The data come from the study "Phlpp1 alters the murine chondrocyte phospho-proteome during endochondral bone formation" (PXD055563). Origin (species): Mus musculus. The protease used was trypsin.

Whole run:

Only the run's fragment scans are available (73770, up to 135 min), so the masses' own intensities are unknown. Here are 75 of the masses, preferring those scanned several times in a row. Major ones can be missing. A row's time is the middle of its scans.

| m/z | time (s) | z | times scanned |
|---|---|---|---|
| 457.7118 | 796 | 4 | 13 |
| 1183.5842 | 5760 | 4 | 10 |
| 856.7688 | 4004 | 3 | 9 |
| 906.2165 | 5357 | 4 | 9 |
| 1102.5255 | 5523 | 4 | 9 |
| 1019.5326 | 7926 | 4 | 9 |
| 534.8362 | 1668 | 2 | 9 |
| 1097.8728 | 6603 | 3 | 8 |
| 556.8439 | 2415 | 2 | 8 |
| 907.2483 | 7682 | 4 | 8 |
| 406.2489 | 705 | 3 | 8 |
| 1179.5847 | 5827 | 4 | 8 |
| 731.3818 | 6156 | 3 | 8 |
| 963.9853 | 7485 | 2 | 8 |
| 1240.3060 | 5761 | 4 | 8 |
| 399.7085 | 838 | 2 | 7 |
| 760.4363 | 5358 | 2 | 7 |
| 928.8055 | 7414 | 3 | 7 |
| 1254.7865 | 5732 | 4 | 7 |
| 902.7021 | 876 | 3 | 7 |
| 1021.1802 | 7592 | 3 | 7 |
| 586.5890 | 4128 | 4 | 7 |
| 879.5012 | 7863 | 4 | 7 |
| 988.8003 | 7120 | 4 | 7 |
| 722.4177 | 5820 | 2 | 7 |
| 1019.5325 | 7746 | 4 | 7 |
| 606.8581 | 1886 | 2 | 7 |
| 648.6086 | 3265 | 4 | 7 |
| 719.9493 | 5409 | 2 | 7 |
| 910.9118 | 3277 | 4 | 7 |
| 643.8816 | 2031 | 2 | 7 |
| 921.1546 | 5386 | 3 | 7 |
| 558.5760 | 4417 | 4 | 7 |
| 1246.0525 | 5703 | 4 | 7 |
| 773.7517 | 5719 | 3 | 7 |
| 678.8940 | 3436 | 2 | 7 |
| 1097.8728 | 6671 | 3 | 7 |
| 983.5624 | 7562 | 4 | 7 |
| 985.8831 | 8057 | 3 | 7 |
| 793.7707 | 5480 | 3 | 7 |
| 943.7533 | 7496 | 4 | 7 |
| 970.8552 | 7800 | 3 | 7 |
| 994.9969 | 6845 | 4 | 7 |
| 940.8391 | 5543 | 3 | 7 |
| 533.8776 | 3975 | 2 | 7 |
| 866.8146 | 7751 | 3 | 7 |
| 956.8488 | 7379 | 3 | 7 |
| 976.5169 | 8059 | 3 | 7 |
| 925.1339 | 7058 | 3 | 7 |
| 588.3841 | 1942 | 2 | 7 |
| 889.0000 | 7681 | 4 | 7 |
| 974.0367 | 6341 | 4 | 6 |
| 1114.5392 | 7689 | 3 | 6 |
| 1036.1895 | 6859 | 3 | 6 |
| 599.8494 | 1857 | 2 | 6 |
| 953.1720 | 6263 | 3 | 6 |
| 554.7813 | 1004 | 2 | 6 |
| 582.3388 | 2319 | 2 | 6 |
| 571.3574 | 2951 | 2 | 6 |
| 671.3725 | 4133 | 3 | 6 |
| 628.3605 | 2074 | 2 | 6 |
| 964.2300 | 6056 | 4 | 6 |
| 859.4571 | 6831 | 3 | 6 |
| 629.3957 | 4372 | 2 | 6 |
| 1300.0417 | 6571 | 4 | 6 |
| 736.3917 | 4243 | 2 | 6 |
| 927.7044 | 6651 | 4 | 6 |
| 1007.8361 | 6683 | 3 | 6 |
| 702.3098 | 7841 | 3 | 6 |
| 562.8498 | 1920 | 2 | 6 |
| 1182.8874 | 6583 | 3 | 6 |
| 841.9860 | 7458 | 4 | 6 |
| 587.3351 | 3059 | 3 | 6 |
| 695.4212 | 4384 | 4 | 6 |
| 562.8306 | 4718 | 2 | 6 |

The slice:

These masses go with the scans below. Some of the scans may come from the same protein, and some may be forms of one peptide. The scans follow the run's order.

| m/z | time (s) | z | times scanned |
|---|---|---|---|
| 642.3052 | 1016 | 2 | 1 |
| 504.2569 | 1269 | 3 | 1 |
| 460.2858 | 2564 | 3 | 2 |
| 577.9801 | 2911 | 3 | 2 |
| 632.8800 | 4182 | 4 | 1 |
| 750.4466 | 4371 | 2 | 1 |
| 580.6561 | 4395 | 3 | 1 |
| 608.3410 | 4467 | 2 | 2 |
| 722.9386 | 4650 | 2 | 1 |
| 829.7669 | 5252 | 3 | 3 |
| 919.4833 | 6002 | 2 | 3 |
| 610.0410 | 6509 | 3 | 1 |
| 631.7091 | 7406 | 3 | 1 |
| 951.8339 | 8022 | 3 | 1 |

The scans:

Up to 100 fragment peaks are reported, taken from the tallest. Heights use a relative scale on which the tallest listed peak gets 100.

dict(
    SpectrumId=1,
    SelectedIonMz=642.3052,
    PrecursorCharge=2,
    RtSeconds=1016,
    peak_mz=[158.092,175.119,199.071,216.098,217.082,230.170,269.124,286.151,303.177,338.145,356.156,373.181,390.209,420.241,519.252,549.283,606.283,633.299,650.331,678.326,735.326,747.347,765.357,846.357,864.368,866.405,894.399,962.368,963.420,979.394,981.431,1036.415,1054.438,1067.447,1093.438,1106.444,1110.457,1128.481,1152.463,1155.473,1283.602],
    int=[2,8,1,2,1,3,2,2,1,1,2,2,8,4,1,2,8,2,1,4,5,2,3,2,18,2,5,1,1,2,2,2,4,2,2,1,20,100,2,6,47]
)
Assignment: [+304.2071]-DEESESQR
Probability correct: 99%
From: Protein phosphatase 1 regulatory subunit 12A (Ppp1r12a, Q9DBR7) (or a close relative)
Ion assignments:
175.12	y1
303.18	y2
390.21	y3
519.25	y4
606.28	y5
735.33	y6
864.37	y7
420.24	b1
549.28	b2
678.33	b3
765.36	b4
894.40	b5
981.43	b6
158.09	y1-NH3
286.15	y2-NH3
373.18	y3-NH3
846.36	y7-H2O
747.35	b4-H2O
963.42	b6-H2O
650.33	a3
866.41	a5
633.30	parent-H2O(2+)
1283.60	parent

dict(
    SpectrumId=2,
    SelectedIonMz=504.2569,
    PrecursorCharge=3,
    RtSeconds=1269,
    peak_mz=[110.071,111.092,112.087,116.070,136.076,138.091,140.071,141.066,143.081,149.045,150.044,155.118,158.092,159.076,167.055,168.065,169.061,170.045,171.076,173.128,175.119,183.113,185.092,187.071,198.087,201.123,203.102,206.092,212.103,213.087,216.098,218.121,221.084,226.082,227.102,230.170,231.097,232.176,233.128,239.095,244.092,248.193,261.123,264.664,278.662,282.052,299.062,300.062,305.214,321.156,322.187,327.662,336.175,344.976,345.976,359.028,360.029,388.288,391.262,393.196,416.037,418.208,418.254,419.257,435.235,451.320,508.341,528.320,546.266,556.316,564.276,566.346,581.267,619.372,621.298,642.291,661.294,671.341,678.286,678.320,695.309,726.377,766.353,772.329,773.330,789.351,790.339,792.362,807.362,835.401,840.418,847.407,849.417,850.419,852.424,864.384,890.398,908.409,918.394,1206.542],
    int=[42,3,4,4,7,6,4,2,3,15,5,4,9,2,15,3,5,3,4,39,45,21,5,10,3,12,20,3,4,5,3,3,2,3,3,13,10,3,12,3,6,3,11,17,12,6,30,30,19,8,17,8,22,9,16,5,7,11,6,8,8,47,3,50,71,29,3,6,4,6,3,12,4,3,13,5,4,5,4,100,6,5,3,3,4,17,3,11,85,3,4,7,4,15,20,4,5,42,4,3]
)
Assignment: [+304.2071]-NHDNC[+57.0215]DK[+304.2071]
Probability correct: 99%
From: Syntaxin-binding protein 3 (Stxbp3, Q60770)
Ion assignments:
451.32	y1
566.35	y2
726.38	y3
840.42	y4
419.26	b1
556.32	b2
278.66	b2(2+)
671.34	b3
336.18	b3(2+)
393.20	b4(2+)
327.66	b3-NH3(2+)
391.26	a1
528.32	a2
110.07	immonium H
305.21	whole tag

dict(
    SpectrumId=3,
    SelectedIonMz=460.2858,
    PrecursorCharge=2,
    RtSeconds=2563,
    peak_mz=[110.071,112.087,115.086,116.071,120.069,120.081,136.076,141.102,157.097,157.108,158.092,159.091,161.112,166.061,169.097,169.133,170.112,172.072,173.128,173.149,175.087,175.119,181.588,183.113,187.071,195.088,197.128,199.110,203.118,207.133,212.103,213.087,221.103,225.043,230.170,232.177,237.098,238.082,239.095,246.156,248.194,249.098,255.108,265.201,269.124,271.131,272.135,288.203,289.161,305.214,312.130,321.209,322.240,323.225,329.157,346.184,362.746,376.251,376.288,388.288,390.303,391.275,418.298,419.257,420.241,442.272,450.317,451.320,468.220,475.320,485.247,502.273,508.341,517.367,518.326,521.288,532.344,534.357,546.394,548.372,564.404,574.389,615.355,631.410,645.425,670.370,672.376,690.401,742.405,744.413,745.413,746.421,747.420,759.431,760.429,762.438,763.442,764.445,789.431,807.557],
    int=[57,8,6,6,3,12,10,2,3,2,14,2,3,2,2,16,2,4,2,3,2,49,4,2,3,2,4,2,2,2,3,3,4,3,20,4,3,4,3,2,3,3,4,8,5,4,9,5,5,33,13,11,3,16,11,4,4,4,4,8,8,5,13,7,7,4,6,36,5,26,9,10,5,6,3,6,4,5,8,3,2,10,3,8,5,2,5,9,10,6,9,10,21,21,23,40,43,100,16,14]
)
Assignment: [+304.2071]-LVGGGGR
Probability correct: 30%
From: Scavenger receptor cysteine-rich type 1 protein M130 (Cd163, Q2VLH6), if the peptide is right
Ion assignments:
175.12	y1
289.16	y3
346.18	y4
502.27	y6
418.30	b1
517.37	b2
574.39	b3
631.41	b4
157.11	y1-H2O
158.09	y1-NH3
272.14	y3-NH3
329.16	y4-NH3
485.25	y6-NH3
390.30	a1
546.39	a3
112.09	immonium R-NH3
305.21	whole tag

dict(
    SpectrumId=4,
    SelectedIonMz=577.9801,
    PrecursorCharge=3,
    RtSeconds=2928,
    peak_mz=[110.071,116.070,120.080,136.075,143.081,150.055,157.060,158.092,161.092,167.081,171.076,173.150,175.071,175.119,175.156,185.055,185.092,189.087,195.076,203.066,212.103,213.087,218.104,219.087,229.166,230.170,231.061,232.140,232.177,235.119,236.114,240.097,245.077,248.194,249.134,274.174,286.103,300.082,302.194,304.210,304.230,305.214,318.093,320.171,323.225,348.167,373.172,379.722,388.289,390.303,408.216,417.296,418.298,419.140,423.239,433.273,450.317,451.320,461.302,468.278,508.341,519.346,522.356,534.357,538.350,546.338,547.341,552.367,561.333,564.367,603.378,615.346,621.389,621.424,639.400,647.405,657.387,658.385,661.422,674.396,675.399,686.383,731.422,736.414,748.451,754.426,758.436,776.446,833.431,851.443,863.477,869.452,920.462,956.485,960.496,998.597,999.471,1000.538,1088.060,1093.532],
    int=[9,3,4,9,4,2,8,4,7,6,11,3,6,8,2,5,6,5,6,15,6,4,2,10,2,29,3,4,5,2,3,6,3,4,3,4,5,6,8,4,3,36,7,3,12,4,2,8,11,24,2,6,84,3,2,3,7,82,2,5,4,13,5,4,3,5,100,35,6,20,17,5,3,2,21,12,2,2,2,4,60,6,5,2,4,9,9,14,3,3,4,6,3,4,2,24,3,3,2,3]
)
Assignment: [+304.2071]-LEQTSDDSTK[+304.2071]
Probability correct: 99%
From: 5'-nucleotidase (Nt5e, Q61503)
Ion assignments:
451.32	y1
552.37	y2
639.40	y3
754.43	y4
869.45	y5
956.49	y6
418.30	b1
547.34	b2
675.40	b3
776.45	b4
863.48	b5
1093.53	b7
534.36	y2-H2O
621.39	y3-H2O
736.41	y4-H2O
851.44	y5-H2O
657.39	b3-H2O
758.44	b4-H2O
960.50	b6-H2O
390.30	a1
519.35	a2
647.41	a3
748.45	a4
161.09	int(TS-CO)
171.08	int(TS-H2O)
175.07	int(SD-CO)
185.06	int(SD-H2O)
189.09	int(TS)
203.07	int(SD)
231.06	int(DD)
300.08	int(SDD-H2O)
318.09	int(SDD)
419.14	int(TSDD)
305.21	whole tag

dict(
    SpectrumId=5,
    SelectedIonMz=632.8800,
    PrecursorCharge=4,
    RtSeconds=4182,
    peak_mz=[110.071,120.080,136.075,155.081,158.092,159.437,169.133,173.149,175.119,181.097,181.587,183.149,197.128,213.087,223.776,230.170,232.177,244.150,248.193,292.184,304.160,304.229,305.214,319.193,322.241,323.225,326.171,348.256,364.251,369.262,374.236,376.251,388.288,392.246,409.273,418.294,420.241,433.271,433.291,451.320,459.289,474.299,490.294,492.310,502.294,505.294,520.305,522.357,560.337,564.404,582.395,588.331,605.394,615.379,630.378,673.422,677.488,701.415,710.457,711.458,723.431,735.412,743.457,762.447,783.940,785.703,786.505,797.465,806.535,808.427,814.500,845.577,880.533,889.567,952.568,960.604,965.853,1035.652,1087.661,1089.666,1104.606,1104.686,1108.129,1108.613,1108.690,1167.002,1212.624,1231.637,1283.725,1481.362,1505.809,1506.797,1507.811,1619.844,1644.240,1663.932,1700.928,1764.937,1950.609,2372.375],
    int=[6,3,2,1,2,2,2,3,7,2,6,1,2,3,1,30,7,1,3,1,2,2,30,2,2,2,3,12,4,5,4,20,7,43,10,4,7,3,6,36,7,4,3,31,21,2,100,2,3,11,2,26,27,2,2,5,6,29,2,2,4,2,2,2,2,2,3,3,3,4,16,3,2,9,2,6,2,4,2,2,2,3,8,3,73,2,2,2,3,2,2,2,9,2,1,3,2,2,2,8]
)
Assignment: no peptide assigned

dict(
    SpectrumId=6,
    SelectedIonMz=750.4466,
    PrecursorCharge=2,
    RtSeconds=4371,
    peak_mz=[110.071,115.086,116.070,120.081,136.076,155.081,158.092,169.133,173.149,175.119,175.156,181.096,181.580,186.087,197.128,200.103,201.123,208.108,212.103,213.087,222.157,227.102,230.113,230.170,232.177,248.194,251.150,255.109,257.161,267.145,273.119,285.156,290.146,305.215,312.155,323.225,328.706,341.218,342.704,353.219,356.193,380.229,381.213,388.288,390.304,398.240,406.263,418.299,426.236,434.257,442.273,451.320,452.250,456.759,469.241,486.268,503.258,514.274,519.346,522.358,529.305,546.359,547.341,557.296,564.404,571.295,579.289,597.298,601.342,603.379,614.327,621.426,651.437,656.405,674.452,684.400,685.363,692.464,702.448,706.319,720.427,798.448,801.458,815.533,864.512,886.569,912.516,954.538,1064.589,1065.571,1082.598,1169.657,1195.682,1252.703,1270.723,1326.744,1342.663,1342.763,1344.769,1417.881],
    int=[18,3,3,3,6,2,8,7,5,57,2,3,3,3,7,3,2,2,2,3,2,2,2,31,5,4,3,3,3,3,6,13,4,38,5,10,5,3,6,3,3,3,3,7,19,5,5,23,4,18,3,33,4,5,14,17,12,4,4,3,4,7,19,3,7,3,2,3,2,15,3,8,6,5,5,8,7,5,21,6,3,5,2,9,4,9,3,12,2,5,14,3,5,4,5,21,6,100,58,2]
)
Assignment: [+304.2071]-IQGVIAQPVDR
Probability correct: 99%
From: UPF0606 protein KIAA1549 (Kiaa1549, Q68FD9)
Ion assignments:
175.12	y1
290.15	y2
486.27	y4
614.33	y5
685.36	y6
798.45	y7
954.54	y9
1082.60	y10
418.30	b1
546.36	b2
603.38	b3
702.45	b4
815.53	b5
886.57	b6
158.09	y1-NH3
273.12	y2-NH3
469.24	y4-NH3
597.30	y5-NH3
1064.59	y10-H2O
1065.57	y10-NH3
390.30	a1
674.45	a4
285.16	int(QGV)
312.16	int(PVD)
341.22	int(GVIA)
398.24	int(QGVI)
305.22	whole tag

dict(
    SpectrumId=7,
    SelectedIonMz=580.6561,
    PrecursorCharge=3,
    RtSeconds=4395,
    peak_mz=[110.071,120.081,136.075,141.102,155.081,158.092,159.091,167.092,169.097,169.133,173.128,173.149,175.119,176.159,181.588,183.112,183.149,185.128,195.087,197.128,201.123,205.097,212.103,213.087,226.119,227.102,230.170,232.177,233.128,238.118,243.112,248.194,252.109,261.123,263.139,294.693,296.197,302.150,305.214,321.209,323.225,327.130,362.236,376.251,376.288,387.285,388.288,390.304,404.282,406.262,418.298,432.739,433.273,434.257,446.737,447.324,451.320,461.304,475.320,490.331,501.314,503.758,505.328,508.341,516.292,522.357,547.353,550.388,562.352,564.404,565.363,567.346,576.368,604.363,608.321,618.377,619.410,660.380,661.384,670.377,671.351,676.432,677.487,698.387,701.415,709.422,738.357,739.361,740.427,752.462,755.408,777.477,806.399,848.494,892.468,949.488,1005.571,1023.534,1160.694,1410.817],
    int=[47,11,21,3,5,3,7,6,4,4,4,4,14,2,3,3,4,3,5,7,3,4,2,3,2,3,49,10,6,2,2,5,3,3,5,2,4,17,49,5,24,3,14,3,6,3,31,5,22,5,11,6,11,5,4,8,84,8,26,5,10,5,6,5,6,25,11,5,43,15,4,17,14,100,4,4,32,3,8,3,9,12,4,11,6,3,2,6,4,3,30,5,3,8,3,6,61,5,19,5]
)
Assignment: [+304.2071]-VYMGHGGK[+304.2071]PW
Probability correct: 95%
From: Cytosolic non-specific dipeptidase (Cndp2, Q9D1A2)
Ion assignments:
205.10	y1
302.15	y2
848.49	y5
404.28	b1
567.35	b2
698.39	b3
755.41	b4
892.47	b5
446.74	b5(2+)
949.49	b6
503.76	b7(2+)
376.29	a1
110.07	immonium H
136.08	immonium Y
159.09	immonium W
305.21	whole tag

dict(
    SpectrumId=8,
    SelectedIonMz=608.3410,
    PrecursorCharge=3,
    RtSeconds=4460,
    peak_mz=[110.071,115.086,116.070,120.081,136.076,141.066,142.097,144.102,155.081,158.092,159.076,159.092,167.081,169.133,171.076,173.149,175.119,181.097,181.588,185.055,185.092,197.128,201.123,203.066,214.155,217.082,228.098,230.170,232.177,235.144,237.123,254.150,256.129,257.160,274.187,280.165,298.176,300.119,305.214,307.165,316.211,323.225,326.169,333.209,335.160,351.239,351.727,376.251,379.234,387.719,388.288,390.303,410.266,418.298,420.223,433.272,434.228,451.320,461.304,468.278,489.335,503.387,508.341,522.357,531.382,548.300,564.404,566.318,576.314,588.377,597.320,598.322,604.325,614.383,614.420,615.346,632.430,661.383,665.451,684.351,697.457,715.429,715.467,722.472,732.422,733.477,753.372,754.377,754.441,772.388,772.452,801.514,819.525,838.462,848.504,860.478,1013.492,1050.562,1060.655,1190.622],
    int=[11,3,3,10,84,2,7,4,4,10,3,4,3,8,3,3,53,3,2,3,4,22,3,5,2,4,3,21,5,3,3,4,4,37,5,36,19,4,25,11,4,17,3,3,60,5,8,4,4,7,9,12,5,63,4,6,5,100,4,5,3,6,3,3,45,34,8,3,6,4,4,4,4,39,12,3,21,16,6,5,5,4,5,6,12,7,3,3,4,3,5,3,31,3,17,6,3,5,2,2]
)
Assignment: [+304.2071]-LITTDSDGTYK[+304.2071] at M+1
Probability correct: 99%
From: UPF0606 protein KIAA1549 (Kiaa1549, Q68FD9)
Ion assignments:
451.32	y1
614.38	y2
715.43	y3
772.45	y4
418.30	b1
531.38	b2
632.43	b3
733.48	b4
848.50	b5
1050.56	b7
754.44	y4-H2O
614.42	b3-H2O
715.47	b4-H2O
1190.62	b9-H2O
390.30	a1
503.39	a2
136.08	immonium Y
305.21	whole tag

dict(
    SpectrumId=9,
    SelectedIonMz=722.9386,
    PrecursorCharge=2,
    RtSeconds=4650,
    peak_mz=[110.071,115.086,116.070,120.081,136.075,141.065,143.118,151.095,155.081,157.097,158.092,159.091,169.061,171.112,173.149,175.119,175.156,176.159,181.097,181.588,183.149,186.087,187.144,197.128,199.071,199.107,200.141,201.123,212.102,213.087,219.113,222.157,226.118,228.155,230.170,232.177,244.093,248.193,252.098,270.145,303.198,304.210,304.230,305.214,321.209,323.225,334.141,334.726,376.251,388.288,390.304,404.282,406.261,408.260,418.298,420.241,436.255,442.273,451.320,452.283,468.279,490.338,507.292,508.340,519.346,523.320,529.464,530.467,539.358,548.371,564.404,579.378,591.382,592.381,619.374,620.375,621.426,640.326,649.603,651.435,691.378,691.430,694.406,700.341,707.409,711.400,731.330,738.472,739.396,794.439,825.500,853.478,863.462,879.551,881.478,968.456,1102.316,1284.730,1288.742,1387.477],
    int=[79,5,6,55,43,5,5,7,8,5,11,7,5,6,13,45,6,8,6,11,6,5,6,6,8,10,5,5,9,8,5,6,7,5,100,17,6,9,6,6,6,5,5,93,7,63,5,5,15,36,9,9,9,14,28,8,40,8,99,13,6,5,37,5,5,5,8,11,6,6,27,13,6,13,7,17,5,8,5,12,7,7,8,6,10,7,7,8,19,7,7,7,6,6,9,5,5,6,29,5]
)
Assignment: [+304.2071]-MALSSSLK[+304.2071]
Probability correct: 99%
From: CREB-regulated transcription coactivator 3 (Crtc3, Q91X84)
Ion assignments:
451.32	y1
564.40	y2
651.44	y3
738.47	y4
825.50	y5
436.26	b1
507.29	b2
620.38	b3
707.41	b4
794.44	b5
881.48	b6
863.46	b6-H2O
408.26	a1
592.38	a3
853.48	a6
305.21	whole tag

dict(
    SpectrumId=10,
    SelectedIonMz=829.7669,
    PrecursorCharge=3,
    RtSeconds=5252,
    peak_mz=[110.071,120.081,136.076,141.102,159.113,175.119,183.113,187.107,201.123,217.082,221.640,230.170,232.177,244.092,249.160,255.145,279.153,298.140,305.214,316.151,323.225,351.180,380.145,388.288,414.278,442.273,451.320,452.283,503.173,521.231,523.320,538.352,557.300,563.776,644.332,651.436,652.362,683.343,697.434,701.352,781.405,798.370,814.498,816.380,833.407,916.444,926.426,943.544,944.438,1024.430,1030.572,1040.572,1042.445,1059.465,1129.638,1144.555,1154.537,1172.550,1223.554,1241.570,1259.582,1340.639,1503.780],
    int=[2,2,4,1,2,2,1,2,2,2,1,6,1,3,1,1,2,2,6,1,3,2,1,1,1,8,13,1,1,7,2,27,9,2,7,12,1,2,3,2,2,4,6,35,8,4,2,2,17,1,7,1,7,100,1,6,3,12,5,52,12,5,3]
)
Assignment: [+304.2071]-HDSGDQDISVVSEYISK[+304.2071]
Probability correct: 99%
From: 5'-nucleotidase (Nt5e, Q61503)
Ion assignments:
451.32	y1
538.35	y2
651.44	y3
814.50	y4
943.54	y5
1030.57	y6
1129.64	y7
442.27	b1
221.64	b1(2+)
557.30	b2
279.15	b2(2+)
644.33	b3
701.35	b4
351.18	b4(2+)
816.38	b5
944.44	b6
1059.47	b7
1172.55	b8
1259.58	b9
683.34	b4-H2O
798.37	b5-H2O
926.43	b6-H2O
1042.45	b7-NH3
521.23	b7-H2O(2+)
1154.54	b8-H2O
1241.57	b9-H2O
1340.64	b10-H2O
414.28	a1
916.44	a6
1144.56	a8
159.11	int(SV-CO)
183.11	int(IS-H2O)
187.11	int(SV)
201.12	int(IS)
217.08	int(SE)
244.09	int(DQ)
298.14	int(DIS-H2O)
316.15	int(DIS)
380.15	int(SEY)
110.07	immonium H
136.08	immonium Y
305.21	whole tag

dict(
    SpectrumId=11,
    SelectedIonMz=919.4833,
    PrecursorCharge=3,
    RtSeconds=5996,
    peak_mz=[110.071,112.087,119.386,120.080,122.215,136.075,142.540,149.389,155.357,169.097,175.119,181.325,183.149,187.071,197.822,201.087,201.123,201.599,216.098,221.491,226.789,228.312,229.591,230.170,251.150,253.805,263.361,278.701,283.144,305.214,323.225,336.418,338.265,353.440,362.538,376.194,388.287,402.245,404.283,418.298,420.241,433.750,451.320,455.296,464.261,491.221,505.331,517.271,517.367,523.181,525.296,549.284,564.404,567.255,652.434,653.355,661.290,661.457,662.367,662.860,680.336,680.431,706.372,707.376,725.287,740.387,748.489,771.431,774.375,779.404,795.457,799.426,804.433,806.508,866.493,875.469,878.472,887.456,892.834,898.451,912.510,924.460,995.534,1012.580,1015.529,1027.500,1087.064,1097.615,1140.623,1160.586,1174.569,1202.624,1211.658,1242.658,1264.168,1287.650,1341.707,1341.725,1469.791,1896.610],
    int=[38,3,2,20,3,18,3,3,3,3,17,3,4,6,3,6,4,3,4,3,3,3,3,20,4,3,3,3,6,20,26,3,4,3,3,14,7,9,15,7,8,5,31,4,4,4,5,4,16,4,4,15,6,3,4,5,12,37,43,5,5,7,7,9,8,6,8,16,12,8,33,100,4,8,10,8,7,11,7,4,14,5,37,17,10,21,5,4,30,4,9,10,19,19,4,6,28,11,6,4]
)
Assignment: [+304.2071]-YGQSTGEFLQVGGIHVVYDINR
Probability correct: 99%
From: 5'-nucleotidase (Nt5e, Q61503)
Ion assignments:
175.12	y1
402.25	y3
517.27	y4
680.34	y5
779.40	y6
878.47	y7
1015.53	y8
1242.66	y11
1341.73	y12
1469.79	y13
525.30	b2
653.36	b3
740.39	b4
898.45	b6
1027.50	b7
1174.57	b8
1287.65	b9
662.37	y12-H2O(2+)
110.07	immonium H
112.09	immonium R-NH3
120.08	immonium F
136.08	immonium Y
305.21	whole tag

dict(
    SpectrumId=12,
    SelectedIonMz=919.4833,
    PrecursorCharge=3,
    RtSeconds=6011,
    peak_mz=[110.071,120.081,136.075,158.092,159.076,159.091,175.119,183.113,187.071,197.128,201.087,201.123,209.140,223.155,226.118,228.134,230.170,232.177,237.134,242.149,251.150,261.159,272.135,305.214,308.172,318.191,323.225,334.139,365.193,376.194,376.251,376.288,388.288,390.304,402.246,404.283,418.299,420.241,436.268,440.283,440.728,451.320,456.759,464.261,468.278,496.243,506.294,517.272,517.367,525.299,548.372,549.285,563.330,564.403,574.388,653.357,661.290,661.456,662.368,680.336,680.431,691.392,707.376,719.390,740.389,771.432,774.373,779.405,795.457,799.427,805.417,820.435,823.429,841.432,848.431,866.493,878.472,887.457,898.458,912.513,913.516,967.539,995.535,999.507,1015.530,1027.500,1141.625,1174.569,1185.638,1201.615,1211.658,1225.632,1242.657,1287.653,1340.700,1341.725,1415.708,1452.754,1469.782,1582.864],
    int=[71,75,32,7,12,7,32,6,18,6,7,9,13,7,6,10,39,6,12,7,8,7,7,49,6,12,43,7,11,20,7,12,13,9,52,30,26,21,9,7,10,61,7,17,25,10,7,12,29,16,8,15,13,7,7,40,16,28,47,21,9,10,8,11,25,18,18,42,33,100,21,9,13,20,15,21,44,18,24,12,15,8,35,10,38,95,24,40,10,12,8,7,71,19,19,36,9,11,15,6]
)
The same precursor as scan 11 and at about the same time. The peaks in common include that scan's y4, y5, y6, y7, y8, y11, y12 and y13.
Assignment: [+304.2071]-YGQSTGEFLQVGGIHVVYDINR
Probability correct: 99%
From: 5'-nucleotidase (Nt5e, Q61503)
Ion assignments:
175.12	y1
402.25	y3
517.27	y4
680.34	y5
779.41	y6
878.47	y7
1015.53	y8
1185.64	y10
1242.66	y11
1341.73	y12
1469.78	y13
1582.86	y14
468.28	b1
525.30	b2
653.36	b3
740.39	b4
841.43	b5
898.46	b6
1027.50	b7
1174.57	b8
1287.65	b9
1415.71	b10
158.09	y1-NH3
272.14	y2-NH3
1225.63	y11-NH3
662.37	y12-H2O(2+)
1452.75	y13-NH3
823.43	b5-H2O
440.28	a1
999.51	a7
159.08	int(TG)
187.07	int(GE)
209.14	int(HV-CO)
223.16	int(IH-CO)
228.13	int(QV)
237.13	int(HV)
242.15	int(LQ)
251.15	int(IH)
261.16	int(FL)
308.17	int(GIH)
334.14	int(GEF)
365.19	int(GGIH)
110.07	immonium H
120.08	immonium F
136.08	immonium Y
305.21	whole tag

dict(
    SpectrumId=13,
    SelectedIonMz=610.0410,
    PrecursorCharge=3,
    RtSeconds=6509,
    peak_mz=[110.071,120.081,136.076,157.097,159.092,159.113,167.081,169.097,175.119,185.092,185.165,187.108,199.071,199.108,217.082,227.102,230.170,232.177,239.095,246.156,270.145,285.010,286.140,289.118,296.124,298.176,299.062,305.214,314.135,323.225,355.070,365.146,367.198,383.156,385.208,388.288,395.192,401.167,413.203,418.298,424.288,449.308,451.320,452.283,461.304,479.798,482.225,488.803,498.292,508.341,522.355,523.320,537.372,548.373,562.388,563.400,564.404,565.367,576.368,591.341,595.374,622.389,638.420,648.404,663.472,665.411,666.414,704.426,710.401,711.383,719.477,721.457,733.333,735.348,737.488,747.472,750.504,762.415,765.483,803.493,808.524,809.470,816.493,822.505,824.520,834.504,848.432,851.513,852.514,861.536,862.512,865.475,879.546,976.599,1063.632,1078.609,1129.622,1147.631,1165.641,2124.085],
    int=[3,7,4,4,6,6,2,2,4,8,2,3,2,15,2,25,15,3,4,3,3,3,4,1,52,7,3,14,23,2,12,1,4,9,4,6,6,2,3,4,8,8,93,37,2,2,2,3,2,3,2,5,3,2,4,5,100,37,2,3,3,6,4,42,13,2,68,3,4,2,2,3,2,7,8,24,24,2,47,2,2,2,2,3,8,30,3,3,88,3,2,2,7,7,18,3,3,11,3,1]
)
Assignment: [+304.2071]-FLTVSPESVLK[+304.2071]
Probability correct: 99%
From: Adenosine kinase (Adk, P55264)
Ion assignments:
451.32	y1
564.40	y2
663.47	y3
750.50	y4
879.55	y5
976.60	y6
488.80	y6(2+)
1063.63	y7
452.28	b1
565.37	b2
666.41	b3
765.48	b4
852.51	b5
1078.61	b7
1165.64	b8
861.54	y5-H2O
479.80	y6-H2O(2+)
648.40	b3-H2O
747.47	b4-H2O
834.50	b5-H2O
1147.63	b8-H2O
424.29	a1
537.37	a2
638.42	a3
737.49	a4
824.52	a5
157.10	int(SP-CO)
159.11	int(VS-CO)
167.08	int(SP-H2O)
169.10	int(VS-H2O)
185.09	int(SP)
187.11	int(VS)
199.07	int(ES-H2O)
199.11	int(PE-CO)
217.08	int(ES)
227.10	int(PE)
296.12	int(SPE-H2O)
314.14	int(SPE)
385.21	int(TVSP)
401.17	int(SPES)
413.20	int(VSPE)
120.08	immonium F
305.21	whole tag

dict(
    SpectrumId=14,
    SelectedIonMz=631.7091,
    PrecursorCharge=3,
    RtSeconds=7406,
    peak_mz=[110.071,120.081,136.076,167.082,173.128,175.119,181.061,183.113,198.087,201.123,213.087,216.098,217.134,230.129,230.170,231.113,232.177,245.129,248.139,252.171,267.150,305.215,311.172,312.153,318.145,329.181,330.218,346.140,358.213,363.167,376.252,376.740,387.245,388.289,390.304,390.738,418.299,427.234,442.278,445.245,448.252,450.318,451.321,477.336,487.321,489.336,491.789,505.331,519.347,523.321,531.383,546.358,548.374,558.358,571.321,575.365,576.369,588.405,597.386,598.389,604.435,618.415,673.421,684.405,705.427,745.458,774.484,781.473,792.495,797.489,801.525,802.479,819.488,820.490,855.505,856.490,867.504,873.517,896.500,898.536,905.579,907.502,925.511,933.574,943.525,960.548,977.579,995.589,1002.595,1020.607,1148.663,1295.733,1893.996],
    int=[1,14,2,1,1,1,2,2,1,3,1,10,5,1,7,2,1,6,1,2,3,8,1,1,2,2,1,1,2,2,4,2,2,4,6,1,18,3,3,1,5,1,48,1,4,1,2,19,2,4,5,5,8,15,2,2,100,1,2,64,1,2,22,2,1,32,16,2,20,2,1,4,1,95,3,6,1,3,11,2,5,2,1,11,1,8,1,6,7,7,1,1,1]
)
Assignment: [+304.2071]-LSAPFISQFFK[+304.2071]
Probability correct: 99%
From: Adenosine kinase (Adk, P55264)
Ion assignments:
451.32	y1
598.39	y2
745.46	y3
873.52	y4
960.55	y5
418.30	b1
505.33	b2
576.37	b3
673.42	b4
820.49	b5
933.57	b6
1020.61	b7
1148.66	b8
1295.73	b9
855.51	y4-H2O
856.49	y4-NH3
943.53	y5-NH3
487.32	b2-H2O
558.36	b3-H2O
802.48	b5-H2O
1002.60	b7-H2O
390.30	a1
477.34	a2
548.37	a3
792.50	a5
905.58	a6
173.13	int(IS-CO)
183.11	int(IS-H2O)
198.09	int(SQ-H2O)
201.12	int(IS)
216.10	int(SQ)
217.13	int(PF-CO)
245.13	int(PF)
311.17	int(ISQ-H2O)
329.18	int(ISQ)
358.21	int(PFI)
363.17	int(SQF)
445.25	int(PFIS)
120.08	immonium F
305.22	whole tag

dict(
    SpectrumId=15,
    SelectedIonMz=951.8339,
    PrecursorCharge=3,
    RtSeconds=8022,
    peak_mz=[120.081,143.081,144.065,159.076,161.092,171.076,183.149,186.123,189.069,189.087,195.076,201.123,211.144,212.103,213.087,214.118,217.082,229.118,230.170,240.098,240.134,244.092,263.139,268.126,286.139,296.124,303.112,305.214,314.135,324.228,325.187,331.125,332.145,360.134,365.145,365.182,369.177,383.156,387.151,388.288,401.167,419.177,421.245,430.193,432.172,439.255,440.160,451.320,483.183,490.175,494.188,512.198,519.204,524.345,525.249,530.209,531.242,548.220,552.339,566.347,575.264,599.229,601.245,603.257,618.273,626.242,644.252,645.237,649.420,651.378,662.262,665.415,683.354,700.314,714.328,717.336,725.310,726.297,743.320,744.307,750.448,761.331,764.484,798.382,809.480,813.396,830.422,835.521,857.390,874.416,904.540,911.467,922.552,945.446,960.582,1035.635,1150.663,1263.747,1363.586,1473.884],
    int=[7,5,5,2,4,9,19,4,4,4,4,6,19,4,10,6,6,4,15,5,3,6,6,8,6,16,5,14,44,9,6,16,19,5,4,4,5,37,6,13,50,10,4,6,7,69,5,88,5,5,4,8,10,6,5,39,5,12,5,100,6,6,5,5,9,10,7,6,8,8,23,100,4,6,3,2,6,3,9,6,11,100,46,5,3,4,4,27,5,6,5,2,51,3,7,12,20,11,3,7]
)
Assignment: [+42.0106]-TSTSENVLFGMGNPLLDISAVVDK[+304.2071]
Probability correct: 99%
From: a variant or close relative of Adenosine kinase (Adk, P55264)
Ion assignments:
451.32	y1
566.35	y2
665.42	y3
764.48	y4
835.52	y5
922.55	y6
1035.64	y7
1150.66	y8
1263.75	y9
1473.88	y11
144.07	b1
332.15	b3
419.18	b4
548.22	b5
662.26	b6
761.33	b7
874.42	b8
904.54	y6-H2O
213.09	b2-H2O
314.14	b3-H2O
401.17	b4-H2O
530.21	b5-H2O
644.25	b6-H2O
645.24	b6-NH3
743.32	b7-H2O
744.31	b7-NH3
857.39	b8-NH3
1363.59	b13-NH3
159.08	int(SA)
161.09	int(ST-CO)
171.08	int(ST-H2O)
183.15	int(PL-CO)
186.12	int(NV-CO)
189.07	int(GM)
189.09	int(ST)
201.12	int(IS)
211.14	int(PL)
212.10	int(NP)
214.12	int(NV)
217.08	int(SE)
229.12	int(LD)
244.09	int(EN)
303.11	int(MGN)
324.23	int(PLL)
325.19	int(NPL)
331.13	int(SEN)
360.13	int(GMGN)
430.19	int(SENV)
432.17	int(TSEN)
439.26	int(PLLD)
552.34	int(PLLDI)
120.08	immonium F
305.21	whole tag

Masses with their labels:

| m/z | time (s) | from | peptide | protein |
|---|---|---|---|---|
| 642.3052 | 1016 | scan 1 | [+304.2071]-DEESESQR | Ppp1r12a (or a close relative) |
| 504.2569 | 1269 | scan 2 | [+304.2071]-NHDNC[+57.0215]DK[+304.2071] | Stxbp3 |
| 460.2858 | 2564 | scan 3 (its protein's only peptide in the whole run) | [+304.2071]-LVGGGGR (only a guess) | Cd163, if the peptide is right (rests on one peptide) |
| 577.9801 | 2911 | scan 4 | [+304.2071]-LEQTSDDSTK[+304.2071] | Nt5e |
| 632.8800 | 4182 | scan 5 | no label | - |
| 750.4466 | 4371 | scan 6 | [+304.2071]-IQGVIAQPVDR | Kiaa1549 |
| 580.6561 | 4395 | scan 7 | [+304.2071]-VYMGHGGK[+304.2071]PW | Cndp2 |
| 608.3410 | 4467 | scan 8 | [+304.2071]-LITTDSDGTYK[+304.2071] at M+1 | Kiaa1549 |
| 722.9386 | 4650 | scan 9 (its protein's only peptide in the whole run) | [+304.2071]-MALSSSLK[+304.2071] | Crtc3 (rests on one peptide) |
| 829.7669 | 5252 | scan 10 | [+304.2071]-HDSGDQDISVVSEYISK[+304.2071] | Nt5e |
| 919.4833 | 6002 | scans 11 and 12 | [+304.2071]-YGQSTGEFLQVGGIHVVYDINR | Nt5e |
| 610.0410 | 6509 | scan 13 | [+304.2071]-FLTVSPESVLK[+304.2071] | Adk |
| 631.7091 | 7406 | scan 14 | [+304.2071]-LSAPFISQFFK[+304.2071] | Adk |
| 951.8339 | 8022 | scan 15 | [+42.0106]-TSTSENVLFGMGNPLLDISAVVDK[+304.2071] | a variant or close relative of Adk |

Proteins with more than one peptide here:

- Scans 4, 10, 11 and 12: 3 peptides of 5'-nucleotidase (Nt5e, Q61503). These scans cover residues 43-52, 444-465 and 520-536 of its 576 residues.
- Scans 6 and 8: 2 peptides of UPF0606 protein KIAA1549 (Kiaa1549, Q68FD9). These scans cover residues 1265-1275 and 1608-1618 of its 1940 residues.
- Scans 13, 14 and 15: 3 peptides of Adenosine kinase (Adk, P55264) or of its close relatives.